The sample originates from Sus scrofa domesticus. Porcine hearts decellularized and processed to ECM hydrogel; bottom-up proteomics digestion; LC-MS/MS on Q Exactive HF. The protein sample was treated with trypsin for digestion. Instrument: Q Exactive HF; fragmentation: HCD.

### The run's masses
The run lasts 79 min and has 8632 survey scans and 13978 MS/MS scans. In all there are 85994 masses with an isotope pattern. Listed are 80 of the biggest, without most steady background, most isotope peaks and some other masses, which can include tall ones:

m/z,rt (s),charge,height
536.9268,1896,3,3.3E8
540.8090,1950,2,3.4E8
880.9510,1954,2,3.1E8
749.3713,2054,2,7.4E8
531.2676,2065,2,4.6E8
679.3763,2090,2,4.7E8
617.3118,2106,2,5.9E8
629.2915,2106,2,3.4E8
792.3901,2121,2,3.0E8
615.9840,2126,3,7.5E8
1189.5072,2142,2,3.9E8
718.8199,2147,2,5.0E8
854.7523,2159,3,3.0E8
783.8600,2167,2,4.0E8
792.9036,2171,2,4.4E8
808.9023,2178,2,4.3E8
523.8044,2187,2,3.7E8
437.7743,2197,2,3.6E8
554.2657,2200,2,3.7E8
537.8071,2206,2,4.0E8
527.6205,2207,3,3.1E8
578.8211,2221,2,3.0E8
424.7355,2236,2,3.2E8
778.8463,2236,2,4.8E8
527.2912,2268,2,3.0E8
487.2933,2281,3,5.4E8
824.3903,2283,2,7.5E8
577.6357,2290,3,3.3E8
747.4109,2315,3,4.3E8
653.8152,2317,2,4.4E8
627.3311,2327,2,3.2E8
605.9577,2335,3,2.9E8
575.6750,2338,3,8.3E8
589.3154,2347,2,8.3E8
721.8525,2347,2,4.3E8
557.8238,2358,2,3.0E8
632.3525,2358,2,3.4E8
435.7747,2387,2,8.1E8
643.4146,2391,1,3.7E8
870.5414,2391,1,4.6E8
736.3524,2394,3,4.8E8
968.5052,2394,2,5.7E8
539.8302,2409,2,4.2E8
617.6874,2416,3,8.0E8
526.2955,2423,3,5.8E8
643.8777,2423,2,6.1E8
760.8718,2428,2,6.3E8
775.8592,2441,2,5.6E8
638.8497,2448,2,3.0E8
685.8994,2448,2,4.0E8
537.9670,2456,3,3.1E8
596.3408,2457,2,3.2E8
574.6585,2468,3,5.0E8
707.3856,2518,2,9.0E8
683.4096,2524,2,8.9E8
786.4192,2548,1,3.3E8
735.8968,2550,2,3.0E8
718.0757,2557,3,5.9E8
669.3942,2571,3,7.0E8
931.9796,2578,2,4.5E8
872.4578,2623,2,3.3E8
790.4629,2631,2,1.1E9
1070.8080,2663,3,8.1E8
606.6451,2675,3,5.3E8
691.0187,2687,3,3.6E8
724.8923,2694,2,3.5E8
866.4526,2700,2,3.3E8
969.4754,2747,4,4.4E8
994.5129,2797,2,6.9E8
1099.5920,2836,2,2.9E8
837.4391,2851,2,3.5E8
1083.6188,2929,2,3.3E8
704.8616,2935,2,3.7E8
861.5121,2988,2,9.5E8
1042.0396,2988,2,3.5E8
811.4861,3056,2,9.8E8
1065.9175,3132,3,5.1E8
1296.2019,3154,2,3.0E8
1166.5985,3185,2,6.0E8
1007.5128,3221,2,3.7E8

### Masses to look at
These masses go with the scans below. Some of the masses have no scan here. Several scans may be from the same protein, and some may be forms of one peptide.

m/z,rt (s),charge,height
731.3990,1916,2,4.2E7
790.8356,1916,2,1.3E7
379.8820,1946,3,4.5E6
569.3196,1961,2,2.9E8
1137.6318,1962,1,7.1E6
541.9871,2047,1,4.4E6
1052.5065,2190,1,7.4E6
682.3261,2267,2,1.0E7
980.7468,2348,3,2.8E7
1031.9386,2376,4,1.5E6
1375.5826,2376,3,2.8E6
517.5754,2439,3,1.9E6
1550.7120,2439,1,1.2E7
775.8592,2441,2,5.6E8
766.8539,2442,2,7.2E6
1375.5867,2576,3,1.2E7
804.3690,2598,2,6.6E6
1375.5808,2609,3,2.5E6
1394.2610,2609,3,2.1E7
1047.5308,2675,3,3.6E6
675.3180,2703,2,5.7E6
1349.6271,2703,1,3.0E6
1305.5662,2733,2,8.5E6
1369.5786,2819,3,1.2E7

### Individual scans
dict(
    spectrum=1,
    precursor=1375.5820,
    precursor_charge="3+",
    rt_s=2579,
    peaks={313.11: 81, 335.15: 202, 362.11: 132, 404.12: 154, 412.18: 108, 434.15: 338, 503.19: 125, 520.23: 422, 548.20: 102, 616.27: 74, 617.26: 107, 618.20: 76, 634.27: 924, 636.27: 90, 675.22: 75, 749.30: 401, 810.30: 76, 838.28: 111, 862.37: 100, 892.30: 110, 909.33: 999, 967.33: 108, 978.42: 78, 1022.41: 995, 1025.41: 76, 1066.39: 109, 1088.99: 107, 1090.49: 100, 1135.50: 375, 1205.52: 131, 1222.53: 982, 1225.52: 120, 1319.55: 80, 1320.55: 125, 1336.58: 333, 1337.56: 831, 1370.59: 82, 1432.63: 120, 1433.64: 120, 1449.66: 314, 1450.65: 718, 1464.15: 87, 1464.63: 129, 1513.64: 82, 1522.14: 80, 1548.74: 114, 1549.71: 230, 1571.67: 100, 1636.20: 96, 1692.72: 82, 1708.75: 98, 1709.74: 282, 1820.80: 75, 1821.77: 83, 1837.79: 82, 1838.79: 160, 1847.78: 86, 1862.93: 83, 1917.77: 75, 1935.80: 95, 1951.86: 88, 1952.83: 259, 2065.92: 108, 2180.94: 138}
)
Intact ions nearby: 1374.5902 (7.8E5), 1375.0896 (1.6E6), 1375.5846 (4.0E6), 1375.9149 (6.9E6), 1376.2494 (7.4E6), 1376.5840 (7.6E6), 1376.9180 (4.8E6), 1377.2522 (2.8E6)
Fragment assignments:
y2 335.15
internal C(+57.02)NS 362.11
internal NEC(+57.02) 404.12
b3 434.15
internal NEC(+57.02)V 503.19
y4 520.23
b4 548.20
b5-NH3 618.20
y5 634.27
b6-NH3 675.22
y6 749.30
b7-NH3 838.28
y7-NH3 892.30
y7 909.33
b8-NH3 967.33
y8 1022.41
b9-NH3 1066.39
y9 1135.50
y10-NH3 1205.52
y10 1222.53
y11-H2O 1319.55
y11-NH3 1320.55
y11 1337.56
y12-H2O 1432.63
y12-H2O isotope 1433.64
y12 1450.65
y25(2+) 1464.15
y13 1549.71
y14-NH3 1692.72
y29-NH3(2+) 1708.75
y14 1709.74
y15-H2O 1820.80
y15-NH3 1821.77
y32-NH3(2+) 1837.79
y15 1838.79
y16-NH3 1935.80
y16 1952.83
y17 2065.92
y18 2180.94
Possible sequences:
- C(+57.02)IC(+57.02)NSGYEVDSTGKNC(+57.02)VDINEC(+57.02)VLN(+0.98)SLLC(+57.02)DNGQC(+57.02)R - 95%
Protein: Fibrillin-1 (FBN1, Q9TV36)

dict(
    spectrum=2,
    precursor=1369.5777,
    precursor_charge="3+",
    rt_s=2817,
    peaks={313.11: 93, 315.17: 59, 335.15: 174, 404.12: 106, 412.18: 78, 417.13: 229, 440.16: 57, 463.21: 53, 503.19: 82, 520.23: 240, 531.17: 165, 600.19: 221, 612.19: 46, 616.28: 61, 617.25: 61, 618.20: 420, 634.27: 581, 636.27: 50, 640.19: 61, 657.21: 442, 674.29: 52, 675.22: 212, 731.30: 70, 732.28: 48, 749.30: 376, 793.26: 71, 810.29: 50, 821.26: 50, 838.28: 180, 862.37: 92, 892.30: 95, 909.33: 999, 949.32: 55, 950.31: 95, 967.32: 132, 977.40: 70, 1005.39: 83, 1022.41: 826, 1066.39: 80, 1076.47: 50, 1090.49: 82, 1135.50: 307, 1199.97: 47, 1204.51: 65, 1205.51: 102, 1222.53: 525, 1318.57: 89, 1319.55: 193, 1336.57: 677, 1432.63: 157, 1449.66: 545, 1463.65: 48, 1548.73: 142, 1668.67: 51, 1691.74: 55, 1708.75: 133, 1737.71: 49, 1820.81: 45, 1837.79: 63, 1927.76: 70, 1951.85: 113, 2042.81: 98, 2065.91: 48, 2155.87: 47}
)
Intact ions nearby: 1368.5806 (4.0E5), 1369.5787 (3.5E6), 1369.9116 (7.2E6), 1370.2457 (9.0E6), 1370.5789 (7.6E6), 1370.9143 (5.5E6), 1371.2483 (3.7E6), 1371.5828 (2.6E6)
Relative to scan 1, the neutral mass is about 18.01 Da lighter. The peaks in common include scan 1's y2, y4, y5, y6, y7, y8, y9 and y10.
Fragment assignments:
internal LNS 315.17
y2 335.15
internal NEC(+57.02) 404.12
b3 417.13
y3 463.21
internal NEC(+57.02)V 503.19
y4 520.23
b4 531.17
b5-H2O 600.19
y5-NH3 617.25
b5 618.20
y5 634.27
b6-H2O 657.21
b6 675.22
y6-NH3 732.28
y6 749.30
a7 810.29
b7-NH3 821.26
b7 838.28
y7-NH3 892.30
y7 909.33
b8-H2O 949.32
b8-NH3 950.31
b8 967.32
y8-NH3 1005.39
y8 1022.41
b9 1066.39
y18(2+) 1090.49
y9 1135.50
b21(2+) 1199.97
y10-H2O 1204.51
y10-NH3 1205.51
y10 1222.53
y11-H2O 1318.57
y11-NH3 1319.55
y11 1336.57
y12-NH3 1432.63
y12 1449.66
y25(2+) 1463.65
y13 1548.73
b15 1668.67
y14-NH3 1691.74
y14 1708.75
y15 1837.79
b17 1927.76
y16 1951.85
b19 2155.87
Possible sequences:
- C(+39.99)IC(+57.02)NSGYEVDSTGKNC(+57.02)VDINEC(+57.02)VLNSLLC(+57.02)DNGQC(+57.02)R - 75%
Protein: Fibrillin-1 (FBN1, Q9TV36), if the peptide is right

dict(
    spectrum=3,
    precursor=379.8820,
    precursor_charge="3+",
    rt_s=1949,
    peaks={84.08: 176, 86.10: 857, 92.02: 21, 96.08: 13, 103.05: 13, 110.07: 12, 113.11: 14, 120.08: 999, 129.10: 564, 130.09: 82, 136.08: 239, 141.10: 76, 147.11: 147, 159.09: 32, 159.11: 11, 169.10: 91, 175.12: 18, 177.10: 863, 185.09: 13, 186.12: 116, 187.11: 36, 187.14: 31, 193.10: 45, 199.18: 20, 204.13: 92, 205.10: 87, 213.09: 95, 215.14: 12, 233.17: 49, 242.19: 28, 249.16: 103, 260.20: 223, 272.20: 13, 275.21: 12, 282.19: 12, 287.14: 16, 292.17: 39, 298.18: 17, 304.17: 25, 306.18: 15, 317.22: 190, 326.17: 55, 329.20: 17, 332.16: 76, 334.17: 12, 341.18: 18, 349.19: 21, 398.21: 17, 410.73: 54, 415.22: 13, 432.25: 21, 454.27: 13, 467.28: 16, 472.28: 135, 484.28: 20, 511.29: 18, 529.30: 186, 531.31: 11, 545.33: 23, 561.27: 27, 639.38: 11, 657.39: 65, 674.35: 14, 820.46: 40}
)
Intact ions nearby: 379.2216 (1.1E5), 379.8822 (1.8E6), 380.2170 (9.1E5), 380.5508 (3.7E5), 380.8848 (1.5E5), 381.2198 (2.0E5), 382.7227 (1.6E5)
Fragment assignments:
K-NH3 immonium 84.08
L/I immonium 86.10
F immonium 120.08
y1-H2O 129.10
y1-NH3 130.09
Y immonium 136.08
y1 147.11
a2 177.10
b2 205.10
y2-H2O 242.19
y2 260.20
internal YK 292.17
y5(2+) 329.20
internal KPD(+57.02) 398.21
y6(2+) 410.73
y3-NH3 415.22
y3 432.25
y7(2+) 467.28
y4-H2O 511.29
y4 529.30
internal YKPD(+57.02) 561.27
y5-H2O 639.38
y5 657.39
y6 820.46
Possible sequences:
- GFIYKPD(+57.02)LK - 70%
Protein: Fibrillin-1 (FBN1, Q9TV36), if the peptide is right

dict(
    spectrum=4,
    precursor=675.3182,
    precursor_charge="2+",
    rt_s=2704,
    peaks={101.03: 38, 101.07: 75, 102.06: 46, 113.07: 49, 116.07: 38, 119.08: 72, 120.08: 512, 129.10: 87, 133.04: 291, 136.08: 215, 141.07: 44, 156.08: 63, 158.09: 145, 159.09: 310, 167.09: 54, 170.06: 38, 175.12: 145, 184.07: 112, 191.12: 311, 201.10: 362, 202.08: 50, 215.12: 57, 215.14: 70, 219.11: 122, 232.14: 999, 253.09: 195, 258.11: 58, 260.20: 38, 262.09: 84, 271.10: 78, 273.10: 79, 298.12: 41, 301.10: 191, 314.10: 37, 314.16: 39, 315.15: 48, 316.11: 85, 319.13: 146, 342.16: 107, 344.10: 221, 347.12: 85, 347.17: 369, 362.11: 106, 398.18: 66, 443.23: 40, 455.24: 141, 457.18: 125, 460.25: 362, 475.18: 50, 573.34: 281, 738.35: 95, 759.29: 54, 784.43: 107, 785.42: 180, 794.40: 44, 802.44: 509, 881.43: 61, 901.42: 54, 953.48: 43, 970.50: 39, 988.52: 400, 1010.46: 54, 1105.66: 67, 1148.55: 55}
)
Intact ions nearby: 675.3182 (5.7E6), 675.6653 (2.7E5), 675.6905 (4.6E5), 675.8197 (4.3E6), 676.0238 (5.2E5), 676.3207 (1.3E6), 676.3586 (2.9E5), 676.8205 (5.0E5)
Fragment assignments:
b1 101.03
Q immonium 101.07
C(cam) immonium 133.04
y1-NH3 158.09
W immonium 159.09
y1 175.12
b2-H2O 184.07
b2 202.08
y2-NH3 215.12
internal TI 215.14
y2 232.14
internal TC(+57.02) 262.09
internal WQ 315.15
internal C(+57.02)W-CO 319.13
b3-H2O 344.10
internal C(+57.02)W 347.12
y3 347.17
b3 362.11
y4-NH3 443.23
y4 460.25
internal C(+57.02)WQ 475.18
y5 573.34
b6-H2O 759.29
y7-H2O 784.43
y7-NH3 785.42
y7 802.44
y8-H2O 970.50
y8 988.52
y9 1148.55
Possible sequences:
- (+43.01)-GTC(+57.02)WQTIIDGR - 85%
Protein: Fibrillin-1 (FBN1, Q9TV36)

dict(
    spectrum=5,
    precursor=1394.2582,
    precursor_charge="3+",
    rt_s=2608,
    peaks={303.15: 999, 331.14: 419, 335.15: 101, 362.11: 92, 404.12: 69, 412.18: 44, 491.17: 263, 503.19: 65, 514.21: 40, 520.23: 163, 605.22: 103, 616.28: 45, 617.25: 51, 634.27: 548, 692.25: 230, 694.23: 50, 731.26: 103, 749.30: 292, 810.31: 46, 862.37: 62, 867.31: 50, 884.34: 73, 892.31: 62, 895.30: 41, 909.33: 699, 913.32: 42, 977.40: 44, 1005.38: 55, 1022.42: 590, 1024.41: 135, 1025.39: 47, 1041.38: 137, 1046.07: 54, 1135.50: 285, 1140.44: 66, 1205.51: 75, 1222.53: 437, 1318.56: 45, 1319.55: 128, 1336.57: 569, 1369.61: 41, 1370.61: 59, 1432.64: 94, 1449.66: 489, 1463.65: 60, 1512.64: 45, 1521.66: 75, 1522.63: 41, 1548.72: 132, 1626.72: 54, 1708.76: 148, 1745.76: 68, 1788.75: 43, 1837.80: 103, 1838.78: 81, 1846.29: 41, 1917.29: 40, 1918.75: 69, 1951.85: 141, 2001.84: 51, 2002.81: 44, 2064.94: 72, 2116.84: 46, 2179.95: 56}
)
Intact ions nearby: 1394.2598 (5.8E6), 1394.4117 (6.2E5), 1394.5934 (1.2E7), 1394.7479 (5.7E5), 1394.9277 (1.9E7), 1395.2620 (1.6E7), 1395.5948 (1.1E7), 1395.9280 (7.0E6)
Compared with scan 1, the neutral mass is about 56.03 Da heavier. Shared peaks include scan 1's y2, y4, y5, y6, y7, y8, y9 and y10.
Fragment assignments:
a2 303.15
b2 331.14
y2 335.15
internal C(+57.02)NS 362.11
internal NEC(+57.02) 404.12
b3 491.17
internal NEC(+57.02)V 503.19
y4 520.23
b4 605.22
y5-NH3 617.25
y5 634.27
b5 692.25
b6-H2O 731.26
y6 749.30
y7-NH3 892.31
b7-NH3 895.30
y7 909.33
y8-NH3 1005.38
y8 1022.42
b8 1041.38
y9 1135.50
b9 1140.44
y10-NH3 1205.51
y10 1222.53
y11-H2O 1318.56
y11-NH3 1319.55
y11 1336.57
y23(2+) 1369.61
y12-NH3 1432.64
y12 1449.66
y25(2+) 1463.65
y26-NH3(2+) 1512.64
y13 1548.72
y28-NH3(2+) 1626.72
y14 1708.76
y15 1837.80
y33-NH3(2+) 1917.29
y16 1951.85
y17 2064.94
b18 2116.84
y18 2179.95
Possible sequences:
- (+57.02)-C(+57.02)IC(+57.02)NSGYEVDSTGKNC(+57.02)VDINEC(+57.02)VLNSLLC(+57.02)DNGQC(+57.02)R - 75%
Protein: Fibrillin-1 (FBN1, Q9TV36), if the peptide is right

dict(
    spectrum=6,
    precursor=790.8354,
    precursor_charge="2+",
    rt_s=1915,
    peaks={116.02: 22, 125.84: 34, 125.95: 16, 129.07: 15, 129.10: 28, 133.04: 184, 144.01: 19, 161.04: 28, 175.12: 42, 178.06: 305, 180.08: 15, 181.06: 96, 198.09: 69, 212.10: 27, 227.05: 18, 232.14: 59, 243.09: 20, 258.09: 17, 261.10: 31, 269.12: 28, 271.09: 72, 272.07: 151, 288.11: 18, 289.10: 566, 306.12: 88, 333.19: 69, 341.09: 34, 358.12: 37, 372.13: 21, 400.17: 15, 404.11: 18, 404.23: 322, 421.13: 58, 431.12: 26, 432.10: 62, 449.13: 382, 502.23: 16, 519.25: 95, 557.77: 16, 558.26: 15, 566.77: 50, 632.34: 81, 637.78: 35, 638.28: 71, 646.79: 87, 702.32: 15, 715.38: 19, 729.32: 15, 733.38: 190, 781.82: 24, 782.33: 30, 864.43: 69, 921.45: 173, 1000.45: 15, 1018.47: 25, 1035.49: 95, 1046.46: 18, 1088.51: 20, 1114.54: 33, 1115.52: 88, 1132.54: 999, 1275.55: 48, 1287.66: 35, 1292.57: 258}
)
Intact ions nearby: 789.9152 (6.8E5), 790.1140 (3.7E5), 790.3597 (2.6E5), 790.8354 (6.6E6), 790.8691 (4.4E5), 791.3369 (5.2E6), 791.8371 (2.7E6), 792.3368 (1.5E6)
Fragment assignments:
a1 133.04
y1 175.12
internal PN 212.10
y2 232.14
internal C(+57.02)P 258.09
a2 261.10
internal PNG 269.12
b2-H2O 271.09
b2-NH3 272.07
b2 289.10
y3 333.19
internal C(+57.02)PN 372.13
internal PNGM 400.17
y4 404.23
a3 421.13
b3-H2O 431.12
b3-NH3 432.10
b3 449.13
y5-NH3 502.23
y5 519.25
y11-H2O(2+) 557.77
y11-NH3(2+) 558.26
y11(2+) 566.77
y6 632.34
y12-H2O(2+) 637.78
y12-NH3(2+) 638.28
y12(2+) 646.79
y7-H2O 715.38
y7 733.38
precursor-H2O(2+) 781.82
precursor-H2O(2+) isotope 782.33
y8 864.43
y9 921.45
y10-NH3 1018.47
y10 1035.49
y11-H2O 1114.54
y11-NH3 1115.52
y11 1132.54
y12-NH3 1275.55
y12 1292.57
Possible sequences:
- C(+57.02)QC(+57.02)PNGMTLDATGR - 99%
Protein: Fibrillin-1 (FBN1, Q9TV36)

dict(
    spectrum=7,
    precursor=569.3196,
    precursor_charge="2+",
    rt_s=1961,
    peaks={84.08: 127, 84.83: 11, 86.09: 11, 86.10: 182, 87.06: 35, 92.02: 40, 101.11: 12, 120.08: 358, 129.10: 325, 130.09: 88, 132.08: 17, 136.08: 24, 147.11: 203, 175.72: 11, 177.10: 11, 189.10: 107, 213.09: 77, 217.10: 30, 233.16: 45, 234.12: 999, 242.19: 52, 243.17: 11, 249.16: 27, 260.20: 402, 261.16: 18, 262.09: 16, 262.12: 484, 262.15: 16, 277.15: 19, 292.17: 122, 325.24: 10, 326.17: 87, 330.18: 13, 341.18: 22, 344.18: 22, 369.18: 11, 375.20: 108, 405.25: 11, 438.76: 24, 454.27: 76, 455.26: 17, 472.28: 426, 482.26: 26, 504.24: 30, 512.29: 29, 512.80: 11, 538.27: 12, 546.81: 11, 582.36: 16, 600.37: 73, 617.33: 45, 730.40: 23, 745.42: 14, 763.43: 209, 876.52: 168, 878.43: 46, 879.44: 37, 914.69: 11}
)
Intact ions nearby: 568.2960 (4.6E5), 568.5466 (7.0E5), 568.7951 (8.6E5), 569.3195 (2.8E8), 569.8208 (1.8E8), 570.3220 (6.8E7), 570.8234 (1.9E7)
Fragment assignments:
K-NH3 immonium 84.08
L/I immonium 86.10
a1 87.06
K immonium 101.11
F immonium 120.08
y1-H2O 129.10
y1-NH3 130.09
Y immonium 136.08
y1 147.11
internal PD 213.09
internal FI-CO 233.16
a2 234.12
y2-H2O 242.19
y2-NH3 243.17
internal IY-CO 249.16
y2 260.20
internal FI 261.16
b2 262.12
internal IY 277.15
internal YK 292.17
internal PDL 326.17
internal KPD 341.18
b3 375.20
internal IYK 405.25
y7(2+) 438.76
y4-H2O 454.27
y4 472.28
internal YKPD 504.24
y8(2+) 512.29
b4 538.27
y5-H2O 582.36
y5 600.37
y6-H2O 745.42
y6 763.43
y7 876.52
Possible sequences:
- (+57.02)-GFIYKPDLK - 85%
Protein: Fibrillin-1 (FBN1, Q9TV36)

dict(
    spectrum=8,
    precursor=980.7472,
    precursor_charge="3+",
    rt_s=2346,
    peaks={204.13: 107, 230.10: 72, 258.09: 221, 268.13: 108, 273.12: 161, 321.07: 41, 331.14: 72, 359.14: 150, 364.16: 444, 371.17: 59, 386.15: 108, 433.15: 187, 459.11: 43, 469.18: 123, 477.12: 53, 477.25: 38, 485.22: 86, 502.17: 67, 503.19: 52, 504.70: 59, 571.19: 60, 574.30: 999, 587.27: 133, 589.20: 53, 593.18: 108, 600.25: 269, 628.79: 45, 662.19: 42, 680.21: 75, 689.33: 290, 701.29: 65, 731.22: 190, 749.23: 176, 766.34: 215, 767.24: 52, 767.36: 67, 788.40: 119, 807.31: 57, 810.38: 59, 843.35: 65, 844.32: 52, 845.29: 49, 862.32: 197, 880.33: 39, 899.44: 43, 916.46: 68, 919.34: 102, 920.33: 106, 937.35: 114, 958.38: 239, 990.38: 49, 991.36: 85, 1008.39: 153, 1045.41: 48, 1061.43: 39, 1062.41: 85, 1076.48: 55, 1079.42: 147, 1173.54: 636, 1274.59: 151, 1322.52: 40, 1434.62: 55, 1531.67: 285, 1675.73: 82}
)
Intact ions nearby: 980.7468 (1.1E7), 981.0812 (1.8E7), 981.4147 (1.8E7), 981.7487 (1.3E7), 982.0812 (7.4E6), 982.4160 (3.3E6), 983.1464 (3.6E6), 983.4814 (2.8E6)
Fragment assignments:
y2 204.13
internal PC(+57.02)-CO 230.10
internal PC(+57.02) 258.09
b2 273.12
internal C(+57.02)C(+57.02) 321.07
internal WGS 331.14
internal PC(+57.02)T 359.14
y3 364.16
internal PIC(+57.02) 371.17
internal PC(+57.02)Q 386.15
b3 433.15
y4 477.25
internal C(+57.02)QVD 503.19
y5 574.30
y10(2+) 587.27
b4 593.18
internal PC(+57.02)QVD 600.25
y11-H2O(2+) 628.79
b5 680.21
y6 689.33
b6-H2O 749.23
y13(2+) 766.34
b6 767.24
y7 788.40
b7-H2O 862.32
b7 880.33
y8 916.46
b8-H2O 919.34
b8-NH3 920.33
b8 937.35
b9-H2O 990.38
b9-NH3 991.36
b9 1008.39
b10-NH3 1062.41
y9 1076.48
b10 1079.42
y10 1173.54
y11 1274.59
b12 1322.52
y12 1434.62
y13 1531.67
y15 1675.73
Possible sequences:
- (+57.02)-SQC(+57.02)C(+57.02)SSLGAAWGSPC(+57.02)TPC(+57.02)QVDPIC(+57.02)GK - 70%
Protein: Fibrillin-1 (FBN1, Q9TV36), if the peptide is right

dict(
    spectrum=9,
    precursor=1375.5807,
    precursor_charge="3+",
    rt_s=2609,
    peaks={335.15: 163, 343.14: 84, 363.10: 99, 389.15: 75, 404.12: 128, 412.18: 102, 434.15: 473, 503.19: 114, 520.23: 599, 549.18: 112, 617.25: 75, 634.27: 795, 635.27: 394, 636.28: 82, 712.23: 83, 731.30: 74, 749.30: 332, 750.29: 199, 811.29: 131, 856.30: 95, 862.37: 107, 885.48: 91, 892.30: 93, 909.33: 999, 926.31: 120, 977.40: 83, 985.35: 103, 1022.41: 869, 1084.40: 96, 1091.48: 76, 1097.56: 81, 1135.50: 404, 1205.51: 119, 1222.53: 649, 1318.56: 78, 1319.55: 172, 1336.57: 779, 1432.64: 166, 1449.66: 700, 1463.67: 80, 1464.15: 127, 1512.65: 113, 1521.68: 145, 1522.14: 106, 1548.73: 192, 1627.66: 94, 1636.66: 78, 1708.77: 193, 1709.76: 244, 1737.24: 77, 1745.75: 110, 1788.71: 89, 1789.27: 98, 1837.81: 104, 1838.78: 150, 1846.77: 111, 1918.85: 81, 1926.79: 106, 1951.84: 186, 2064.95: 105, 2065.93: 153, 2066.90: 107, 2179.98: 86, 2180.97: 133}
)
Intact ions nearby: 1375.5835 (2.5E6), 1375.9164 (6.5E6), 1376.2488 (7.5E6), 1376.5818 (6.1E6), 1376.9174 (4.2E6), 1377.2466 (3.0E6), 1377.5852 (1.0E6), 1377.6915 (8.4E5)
The same precursor as scan 1. A modification may sit on another residue here, which would move the fragments between the two sites. The peaks in common include scan 1's y2, y4, y5, y6, y7, y8, y9 and y10.
Fragment assignments:
y2 335.15
internal C(+57.02)N(+0.98)S 363.10
internal IC(+57.02)N(+0.98) 389.15
internal NEC(+57.02) 404.12
b3 434.15
y8-NH3(2+) 503.19
y4 520.23
b4 549.18
y5-NH3 617.25
y5 634.27
y6 749.30
b7 856.30
y7-NH3 892.30
y7 909.33
b8 985.35
y8 1022.41
b9 1084.40
y9 1135.50
y10-NH3 1205.51
y10 1222.53
y11-H2O 1318.56
y11-NH3 1319.55
y11 1336.57
y12-NH3 1432.64
y12 1449.66
y25(2+) 1463.67
y26-NH3(2+) 1512.65
y13 1548.73
y14 1708.77
b30-H2O(2+) 1737.24
y15 1837.81
y16 1951.84
y17 2064.95
y18 2179.98
y18 isotope 2180.97
Possible sequences:
- C(+57.02)IC(+57.02)N(+0.98)SGYEVDSTGKNC(+57.02)VDINEC(+57.02)VLNSLLC(+57.02)DNGQC(+57.02)R - 65%
- C(+57.02)IC(+57.02)NSGYEVDSTGKN(+0.98)C(+57.02)VDINEC(+57.02)VLNSLLC(+57.02)DNGQC(+57.02)R - 20%
Too few site-determining ions to place the modification firmly.
Protein: Fibrillin-1 (FBN1, Q9TV36)

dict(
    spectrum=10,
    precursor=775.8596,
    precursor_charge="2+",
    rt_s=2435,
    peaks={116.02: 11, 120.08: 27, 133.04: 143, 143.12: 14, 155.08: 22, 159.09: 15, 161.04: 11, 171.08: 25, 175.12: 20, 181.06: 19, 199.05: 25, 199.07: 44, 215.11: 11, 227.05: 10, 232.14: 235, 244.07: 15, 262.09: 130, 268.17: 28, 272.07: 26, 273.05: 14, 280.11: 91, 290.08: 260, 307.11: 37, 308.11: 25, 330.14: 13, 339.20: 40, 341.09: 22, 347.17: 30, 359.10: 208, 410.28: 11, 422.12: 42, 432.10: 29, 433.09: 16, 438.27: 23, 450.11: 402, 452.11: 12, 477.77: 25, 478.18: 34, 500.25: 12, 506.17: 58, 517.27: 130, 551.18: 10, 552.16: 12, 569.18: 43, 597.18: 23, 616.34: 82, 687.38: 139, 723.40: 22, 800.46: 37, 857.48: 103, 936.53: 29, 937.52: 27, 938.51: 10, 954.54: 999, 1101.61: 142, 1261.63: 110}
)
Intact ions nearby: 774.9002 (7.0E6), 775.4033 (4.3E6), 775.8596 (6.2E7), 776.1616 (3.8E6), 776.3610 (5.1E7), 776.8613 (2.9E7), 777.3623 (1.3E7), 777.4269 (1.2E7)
Fragment assignments:
F immonium 120.08
a1 133.04
internal PG 155.08
y1 175.12
y2-NH3 215.11
y2 232.14
a2 262.09
internal PGL 268.17
b2-H2O 272.07
internal C(+57.02)F-CO 280.11
b2 290.08
internal C(+57.02)F 308.11
y3-NH3 330.14
internal PGLA 339.20
y3 347.17
a3 422.12
b3-H2O 432.10
internal PGLAV 438.27
b3 450.11
y10(2+) 477.77
y5-NH3 500.25
y5 517.27
a4 569.18
b4 597.18
y6 616.34
y7 687.38
y8 800.46
y9 857.48
y10-H2O 936.53
y10 954.54
y11 1101.61
y12 1261.63
Possible sequences:
- C(+57.02)EC(+57.02)FPGLAVGLDGR - 99%
Protein: Fibrillin-1 (FBN1, Q9TV36)

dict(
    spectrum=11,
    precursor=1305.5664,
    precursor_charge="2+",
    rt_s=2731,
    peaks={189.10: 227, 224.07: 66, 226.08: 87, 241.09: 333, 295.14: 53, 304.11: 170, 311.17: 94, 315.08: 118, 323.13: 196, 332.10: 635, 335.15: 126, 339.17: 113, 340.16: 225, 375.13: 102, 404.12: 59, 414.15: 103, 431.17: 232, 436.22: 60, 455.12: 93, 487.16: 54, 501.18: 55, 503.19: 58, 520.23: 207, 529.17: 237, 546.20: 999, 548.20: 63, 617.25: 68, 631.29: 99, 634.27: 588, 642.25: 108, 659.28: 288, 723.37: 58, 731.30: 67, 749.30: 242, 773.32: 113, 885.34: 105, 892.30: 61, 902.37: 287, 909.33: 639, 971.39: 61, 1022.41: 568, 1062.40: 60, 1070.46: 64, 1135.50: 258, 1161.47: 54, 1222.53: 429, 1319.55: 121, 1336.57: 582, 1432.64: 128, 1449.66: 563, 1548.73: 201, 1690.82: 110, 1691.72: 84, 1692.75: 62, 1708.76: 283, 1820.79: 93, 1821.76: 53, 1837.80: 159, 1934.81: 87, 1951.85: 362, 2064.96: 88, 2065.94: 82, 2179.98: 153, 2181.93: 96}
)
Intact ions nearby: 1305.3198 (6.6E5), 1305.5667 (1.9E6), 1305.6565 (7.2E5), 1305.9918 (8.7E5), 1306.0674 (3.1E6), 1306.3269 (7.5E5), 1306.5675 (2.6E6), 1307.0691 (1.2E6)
Relative to scan 1, this peptide measures about 1514.61 Da lighter. Shared peaks include scan 1's y2, y4, y5, y6, y7, y8, y9 and y10.
Fragment assignments:
a2 304.11
b2-NH3 315.08
b2 332.10
y2 335.15
internal C(+57.02)VD 375.13
internal NEC(+57.02) 404.12
b3-NH3 414.15
b3 431.17
internal NEC(+57.02)V 503.19
y4 520.23
b4-NH3 529.17
b4 546.20
y5-NH3 617.25
a5 631.29
y5 634.27
b5-NH3 642.25
b5 659.28
y6 749.30
b6 773.32
b7-NH3 885.34
y7-NH3 892.30
b7 902.37
y7 909.33
y8 1022.41
b8 1062.40
y9 1135.50
b9 1161.47
y10 1222.53
y11-NH3 1319.55
y11 1336.57
y12-NH3 1432.64
y12 1449.66
y13 1548.73
y14-NH3 1691.72
y14 1708.76
y15-NH3 1820.79
y15 1837.80
y16-NH3 1934.81
y16 1951.85
Possible sequences:
- (+57.02)-NC(+57.02)VDINEC(+57.02)VLNSLLC(+57.02)DNGQC(+57.02)R - 65%
Protein: Fibrillin-1 (FBN1, Q9TV36), if the peptide is right

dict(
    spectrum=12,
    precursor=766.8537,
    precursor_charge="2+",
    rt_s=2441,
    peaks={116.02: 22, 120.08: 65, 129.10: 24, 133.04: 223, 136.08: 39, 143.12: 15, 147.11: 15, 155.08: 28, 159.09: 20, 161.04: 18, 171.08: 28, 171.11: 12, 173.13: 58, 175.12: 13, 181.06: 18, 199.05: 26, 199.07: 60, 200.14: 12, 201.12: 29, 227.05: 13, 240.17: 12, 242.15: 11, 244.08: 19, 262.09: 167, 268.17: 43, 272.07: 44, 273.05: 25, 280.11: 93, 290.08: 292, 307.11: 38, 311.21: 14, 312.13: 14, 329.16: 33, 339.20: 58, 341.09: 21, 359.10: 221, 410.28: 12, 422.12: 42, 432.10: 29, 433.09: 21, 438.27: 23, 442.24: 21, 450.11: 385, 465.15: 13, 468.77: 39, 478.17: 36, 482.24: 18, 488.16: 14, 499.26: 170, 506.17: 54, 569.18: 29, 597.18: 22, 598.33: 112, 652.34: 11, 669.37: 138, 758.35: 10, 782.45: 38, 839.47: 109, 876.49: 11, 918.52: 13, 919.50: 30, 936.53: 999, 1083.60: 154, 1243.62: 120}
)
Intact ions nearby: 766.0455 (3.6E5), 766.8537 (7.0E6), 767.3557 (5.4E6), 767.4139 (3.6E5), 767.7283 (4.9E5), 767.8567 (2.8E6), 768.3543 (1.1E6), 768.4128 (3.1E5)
Compared with scan 10, the neutral mass is about 18.01 Da lighter. Recurring here: that scan's b2, b3, b4 and y1. Shifted by that mass: scan 10's y3 to 329.16, y5 to 499.26, y6 to 598.33, y7 to 669.37, y8 to 782.45.
Fragment assignments:
F immonium 120.08
a1 133.04
internal GL-CO 143.12
internal PG 155.08
internal GL 171.11
y1 175.12
internal GLA 242.15
a2 262.09
internal PGL 268.17
b2-H2O 272.07
b2 290.08
y3-NH3 312.13
y3 329.16
internal PGLA 339.20
a3 422.12
b3-H2O 432.10
internal PGLAV 438.27
y4 442.24
b3 450.11
y10(2+) 468.77
y5-NH3 482.24
y5 499.26
a4 569.18
b4 597.18
y6 598.33
y7-NH3 652.34
y7 669.37
y8 782.45
y9 839.47
y10-H2O 918.52
y10-NH3 919.50
y10 936.53
y11 1083.60
y12 1243.62
Possible sequences:
- C(+57.02)EC(+57.02)FPGLAVGLD(-18.01)GR - 85%
Protein: Fibrillin-1 (FBN1, Q9TV36)

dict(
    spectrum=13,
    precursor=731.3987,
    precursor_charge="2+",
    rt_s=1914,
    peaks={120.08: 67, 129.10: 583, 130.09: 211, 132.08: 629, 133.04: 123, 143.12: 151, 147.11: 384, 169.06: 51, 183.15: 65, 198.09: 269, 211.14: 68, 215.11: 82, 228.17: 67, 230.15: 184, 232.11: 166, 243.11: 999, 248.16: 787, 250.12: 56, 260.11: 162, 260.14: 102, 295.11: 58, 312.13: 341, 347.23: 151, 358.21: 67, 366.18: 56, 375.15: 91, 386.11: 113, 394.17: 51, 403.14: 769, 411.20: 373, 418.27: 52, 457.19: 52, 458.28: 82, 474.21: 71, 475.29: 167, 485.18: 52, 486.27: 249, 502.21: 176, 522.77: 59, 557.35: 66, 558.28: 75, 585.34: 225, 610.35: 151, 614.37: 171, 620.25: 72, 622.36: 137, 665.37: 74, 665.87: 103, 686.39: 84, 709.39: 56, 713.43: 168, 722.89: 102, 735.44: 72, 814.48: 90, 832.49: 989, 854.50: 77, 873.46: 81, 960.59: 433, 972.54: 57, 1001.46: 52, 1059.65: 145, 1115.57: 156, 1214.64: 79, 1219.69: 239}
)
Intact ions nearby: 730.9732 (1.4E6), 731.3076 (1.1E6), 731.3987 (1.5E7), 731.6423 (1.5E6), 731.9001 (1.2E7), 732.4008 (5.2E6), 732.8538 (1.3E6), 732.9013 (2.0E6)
Fragment assignments:
F immonium 120.08
y1-H2O 129.10
y1-NH3 130.09
C(cam) immonium 133.04
y1 147.11
internal PL-CO 183.15
internal PL 211.14
a2 215.11
internal VK 228.17
y2-H2O 230.15
internal C(+57.02)V-CO 232.11
b2 243.11
y2 248.16
internal C(+57.02)V 260.11
y3 347.23
internal PLF 358.21
a3 375.15
b3-NH3 386.11
b3 403.14
y4 418.27
a4 474.21
y5 475.29
b4-NH3 485.18
b4 502.21
b9(2+) 522.77
b10(2+) 558.28
internal PLFGAV 585.34
y11(2+) 610.35
y6 622.36
y12-H2O(2+) 665.37
y12-NH3(2+) 665.87
precursor-NH3(2+) 722.89
y7 735.44
y8-H2O 814.48
y8 832.49
y9 960.59
y10 1059.65
b10 1115.57
b11 1214.64
y11 1219.69
Possible sequences:
- (+57.02)-GQC(+57.02)VKPLFGAVTK - 70%
Protein: Fibrillin-1 (FBN1, Q9TV36), if the peptide is right

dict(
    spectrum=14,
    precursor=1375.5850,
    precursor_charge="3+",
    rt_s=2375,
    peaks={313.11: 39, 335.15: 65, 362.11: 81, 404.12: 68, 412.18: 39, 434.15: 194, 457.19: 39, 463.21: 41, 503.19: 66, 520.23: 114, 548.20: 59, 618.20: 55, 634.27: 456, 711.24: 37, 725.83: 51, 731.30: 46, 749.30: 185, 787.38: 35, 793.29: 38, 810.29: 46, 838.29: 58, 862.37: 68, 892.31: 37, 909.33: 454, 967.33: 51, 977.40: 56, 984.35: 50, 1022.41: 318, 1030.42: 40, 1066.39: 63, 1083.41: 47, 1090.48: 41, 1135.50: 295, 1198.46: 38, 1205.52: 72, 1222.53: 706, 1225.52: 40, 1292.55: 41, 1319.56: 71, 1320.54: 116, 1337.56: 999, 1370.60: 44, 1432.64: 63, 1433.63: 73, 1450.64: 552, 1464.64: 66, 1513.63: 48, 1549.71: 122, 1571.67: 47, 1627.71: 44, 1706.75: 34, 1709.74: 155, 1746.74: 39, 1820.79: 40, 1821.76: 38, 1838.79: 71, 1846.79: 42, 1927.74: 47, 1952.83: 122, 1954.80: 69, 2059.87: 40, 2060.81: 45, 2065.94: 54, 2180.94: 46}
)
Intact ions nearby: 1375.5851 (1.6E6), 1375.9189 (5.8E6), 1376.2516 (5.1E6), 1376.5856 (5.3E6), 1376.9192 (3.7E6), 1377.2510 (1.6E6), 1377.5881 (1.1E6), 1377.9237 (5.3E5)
The same precursor as scan 1, but 3 min earlier. The peaks in common include scan 1's y10, y11, y12, y13, y14, y15, y16 and y18.
Fragment assignments:
y2 335.15
internal C(+57.02)NS 362.11
internal NEC(+57.02) 404.12
b3 434.15
y3 463.21
internal NEC(+57.02)V 503.19
y4 520.23
b4 548.20
b5-NH3 618.20
y5 634.27
y12(2+) 725.83
y6-H2O 731.30
y6 749.30
b7-NH3 838.29
y7-NH3 892.31
y7 909.33
b8-NH3 967.33
b8 984.35
y8 1022.41
b18(2+) 1030.42
b9-NH3 1066.39
y9 1135.50
b10 1198.46
y10 1222.53
y11-H2O 1319.56
y11 1337.56
y12-H2O 1432.64
y12-NH3 1433.63
y12 1450.64
y13 1549.71
y14 1709.74
y15-H2O 1820.79
y15-NH3 1821.76
y15 1838.79
y16 1952.83
y18 2180.94
Possible sequences:
- C(+57.02)IC(+57.02)NSGYEVDSTGKNC(+57.02)VDINEC(+57.02)VLN(+0.98)SLLC(+57.02)DNGQC(+57.02)R - 99%
Protein: Fibrillin-1 (FBN1, Q9TV36)

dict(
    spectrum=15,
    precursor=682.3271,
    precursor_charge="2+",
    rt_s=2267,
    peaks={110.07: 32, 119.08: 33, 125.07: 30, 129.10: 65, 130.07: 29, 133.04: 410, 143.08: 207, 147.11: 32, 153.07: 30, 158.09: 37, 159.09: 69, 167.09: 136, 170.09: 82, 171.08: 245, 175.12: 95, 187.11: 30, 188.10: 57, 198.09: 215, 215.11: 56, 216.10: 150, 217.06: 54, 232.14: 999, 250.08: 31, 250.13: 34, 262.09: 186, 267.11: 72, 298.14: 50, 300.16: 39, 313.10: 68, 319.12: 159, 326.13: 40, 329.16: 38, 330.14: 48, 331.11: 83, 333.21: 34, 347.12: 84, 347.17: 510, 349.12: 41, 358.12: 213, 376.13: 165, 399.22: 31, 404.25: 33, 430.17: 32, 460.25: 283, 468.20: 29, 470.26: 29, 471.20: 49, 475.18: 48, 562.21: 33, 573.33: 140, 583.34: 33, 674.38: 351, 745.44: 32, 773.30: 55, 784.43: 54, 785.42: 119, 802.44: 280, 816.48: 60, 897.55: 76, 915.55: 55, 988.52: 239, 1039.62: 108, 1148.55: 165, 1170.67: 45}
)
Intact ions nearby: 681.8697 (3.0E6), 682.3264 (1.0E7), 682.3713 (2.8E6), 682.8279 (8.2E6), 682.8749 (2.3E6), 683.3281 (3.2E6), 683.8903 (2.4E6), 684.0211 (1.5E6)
Compared with scan 4, the neutral mass is about 14.02 Da heavier. Recurring here: scan 4's y1, y2, y3, y4, y5, y7, y8 and y9. Moved by the same mass: scan 4's b2 to 216.10, b3 to 376.13.
Fragment assignments:
C(cam) immonium 133.04
y1-NH3 158.09
W immonium 159.09
y1 175.12
a2 188.10
b2-H2O 198.09
y2-NH3 215.11
b2 216.10
y2 232.14
internal TC(+57.02) 262.09
internal C(+57.02)W-CO 319.12
y3-H2O 329.16
y3-NH3 330.14
internal C(+57.02)W 347.12
y3 347.17
b3-H2O 358.12
b3 376.13
internal IIDG 399.22
y4 460.25
internal C(+57.02)WQ 475.18
b4 562.21
y5 573.33
y6 674.38
b6-H2O 773.30
y7-H2O 784.43
y7-NH3 785.42
y7 802.44
y8 988.52
y9 1148.55
Possible sequences:
- (+57.02)-GTC(+57.02)WQTIIDGR - 70%
Protein: Fibrillin-1 (FBN1, Q9TV36), if the peptide is right

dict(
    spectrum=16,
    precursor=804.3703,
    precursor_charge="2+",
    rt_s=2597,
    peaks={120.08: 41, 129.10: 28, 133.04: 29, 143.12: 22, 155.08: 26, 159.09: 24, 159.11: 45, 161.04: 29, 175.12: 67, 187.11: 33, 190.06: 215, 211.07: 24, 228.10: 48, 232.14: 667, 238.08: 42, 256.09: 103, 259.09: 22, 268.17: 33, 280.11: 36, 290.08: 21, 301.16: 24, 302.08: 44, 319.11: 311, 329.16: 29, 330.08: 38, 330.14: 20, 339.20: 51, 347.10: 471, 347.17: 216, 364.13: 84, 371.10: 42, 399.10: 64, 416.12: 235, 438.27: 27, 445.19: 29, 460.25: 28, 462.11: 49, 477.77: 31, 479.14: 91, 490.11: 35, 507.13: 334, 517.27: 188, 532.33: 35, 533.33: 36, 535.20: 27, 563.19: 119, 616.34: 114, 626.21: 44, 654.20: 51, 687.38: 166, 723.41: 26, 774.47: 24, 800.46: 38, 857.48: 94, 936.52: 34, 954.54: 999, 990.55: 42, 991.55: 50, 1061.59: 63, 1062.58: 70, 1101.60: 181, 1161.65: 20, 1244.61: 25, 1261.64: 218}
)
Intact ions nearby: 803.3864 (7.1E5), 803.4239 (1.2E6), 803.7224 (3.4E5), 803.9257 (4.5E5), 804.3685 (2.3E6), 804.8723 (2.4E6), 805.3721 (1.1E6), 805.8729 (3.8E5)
Relative to scan 10, the neutral mass is about 57.02 Da heavier. The peaks in common include that scan's y6, y7, y8, y9, y10, y10(2+), y11 and y12. Moved by the same mass: that scan's b2 to 347.10, b3 to 507.13, b4 to 654.20.
Fragment assignments:
F immonium 120.08
C(cam) immonium 133.04
internal PG 155.08
y1 175.12
a1 190.06
y2 232.14
internal PGL 268.17
internal EC(+57.02) 290.08
a2 319.11
y3-H2O 329.16
y3-NH3 330.14
internal PGLA 339.20
b2 347.10
y3 347.17
internal PGLAV 438.27
y4 460.25
y10(2+) 477.77
a3 479.14
b3 507.13
y5 517.27
y6 616.34
a4 626.21
b4 654.20
y7 687.38
y8 800.46
y9 857.48
y10-H2O 936.52
y10 954.54
y11 1101.60
y12-NH3 1244.61
y12 1261.64
Possible sequences:
- (+57.02)-C(+57.02)EC(+57.02)FPGLAVGLDGR - 60%
- C(+57.02)E(+57.02)C(+57.02)FPGLAVGLDGR - 15%
Too few site-determining ions to place the modification firmly.
Protein: Fibrillin-1 (FBN1, Q9TV36), if the peptide is right

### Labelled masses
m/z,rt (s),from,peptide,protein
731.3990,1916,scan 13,(+57.02)-GQC(+57.02)VKPLFGAVTK (uncertain),"FBN1, if the peptide is right"
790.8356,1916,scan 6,C(+57.02)QC(+57.02)PNGMTLDATGR,FBN1
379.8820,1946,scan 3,GFIYKPD(+57.02)LK (uncertain),"FBN1, if the peptide is right"
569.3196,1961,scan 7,(+57.02)-GFIYKPDLK,FBN1
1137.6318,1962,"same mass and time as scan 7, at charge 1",(+57.02)-GFIYKPDLK,FBN1
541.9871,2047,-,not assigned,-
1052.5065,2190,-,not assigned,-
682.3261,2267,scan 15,(+57.02)-GTC(+57.02)WQTIIDGR (uncertain),"FBN1, if the peptide is right"
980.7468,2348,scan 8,(+57.02)-SQC(+57.02)C(+57.02)SSLGAAWGSPC(+57.02)TPC(+57.02)QVDPIC(+57.02)GK (uncertain),"FBN1, if the peptide is right"
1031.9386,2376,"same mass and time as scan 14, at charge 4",C(+57.02)IC(+57.02)NSGYEVDSTGKNC(+57.02)VDINEC(+57.02)VLN(+0.98)SLLC(+57.02)DNGQC(+57.02)R,FBN1
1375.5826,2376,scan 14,C(+57.02)IC(+57.02)NSGYEVDSTGKNC(+57.02)VDINEC(+57.02)VLN(+0.98)SLLC(+57.02)DNGQC(+57.02)R,FBN1
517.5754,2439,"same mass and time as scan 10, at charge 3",C(+57.02)EC(+57.02)FPGLAVGLDGR,FBN1
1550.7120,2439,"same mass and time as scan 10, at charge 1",C(+57.02)EC(+57.02)FPGLAVGLDGR,FBN1
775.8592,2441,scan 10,C(+57.02)EC(+57.02)FPGLAVGLDGR,FBN1
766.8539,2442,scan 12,C(+57.02)EC(+57.02)FPGLAVGLD(-18.01)GR,FBN1
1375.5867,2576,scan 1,C(+57.02)IC(+57.02)NSGYEVDSTGKNC(+57.02)VDINEC(+57.02)VLN(+0.98)SLLC(+57.02)DNGQC(+57.02)R,FBN1
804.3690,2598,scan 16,(+57.02)-C(+57.02)EC(+57.02)FPGLAVGLDGR (uncertain),"FBN1, if the peptide is right"
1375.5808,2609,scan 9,C(+57.02)IC(+57.02)N(+0.98)SGYEVDSTGKNC(+57.02)VDINEC(+57.02)VLNSLLC(+57.02)DNGQC(+57.02)R (site uncertain),FBN1
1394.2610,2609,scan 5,(+57.02)-C(+57.02)IC(+57.02)NSGYEVDSTGKNC(+57.02)VDINEC(+57.02)VLNSLLC(+57.02)DNGQC(+57.02)R (uncertain),"FBN1, if the peptide is right"
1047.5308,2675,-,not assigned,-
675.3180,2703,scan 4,(+43.01)-GTC(+57.02)WQTIIDGR,FBN1
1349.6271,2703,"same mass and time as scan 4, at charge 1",(+43.01)-GTC(+57.02)WQTIIDGR,FBN1
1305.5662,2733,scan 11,(+57.02)-NC(+57.02)VDINEC(+57.02)VLNSLLC(+57.02)DNGQC(+57.02)R (uncertain),"FBN1, if the peptide is right"
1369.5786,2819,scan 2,C(+39.99)IC(+57.02)NSGYEVDSTGKNC(+57.02)VDINEC(+57.02)VLNSLLC(+57.02)DNGQC(+57.02)R (uncertain),"FBN1, if the peptide is right"

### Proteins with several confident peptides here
- Scans 1, 4, 6, 7, 9, 10, 12 and 14: 5 peptides of Fibrillin-1 (FBN1, Q9TV36). These scans cover residues 637-650, 748-782, 795-803, 851-861 and 935-948 of its 2871 residues. Scans 2, 3, 5, 8, 11, 13, 15 and 16 may belong here too.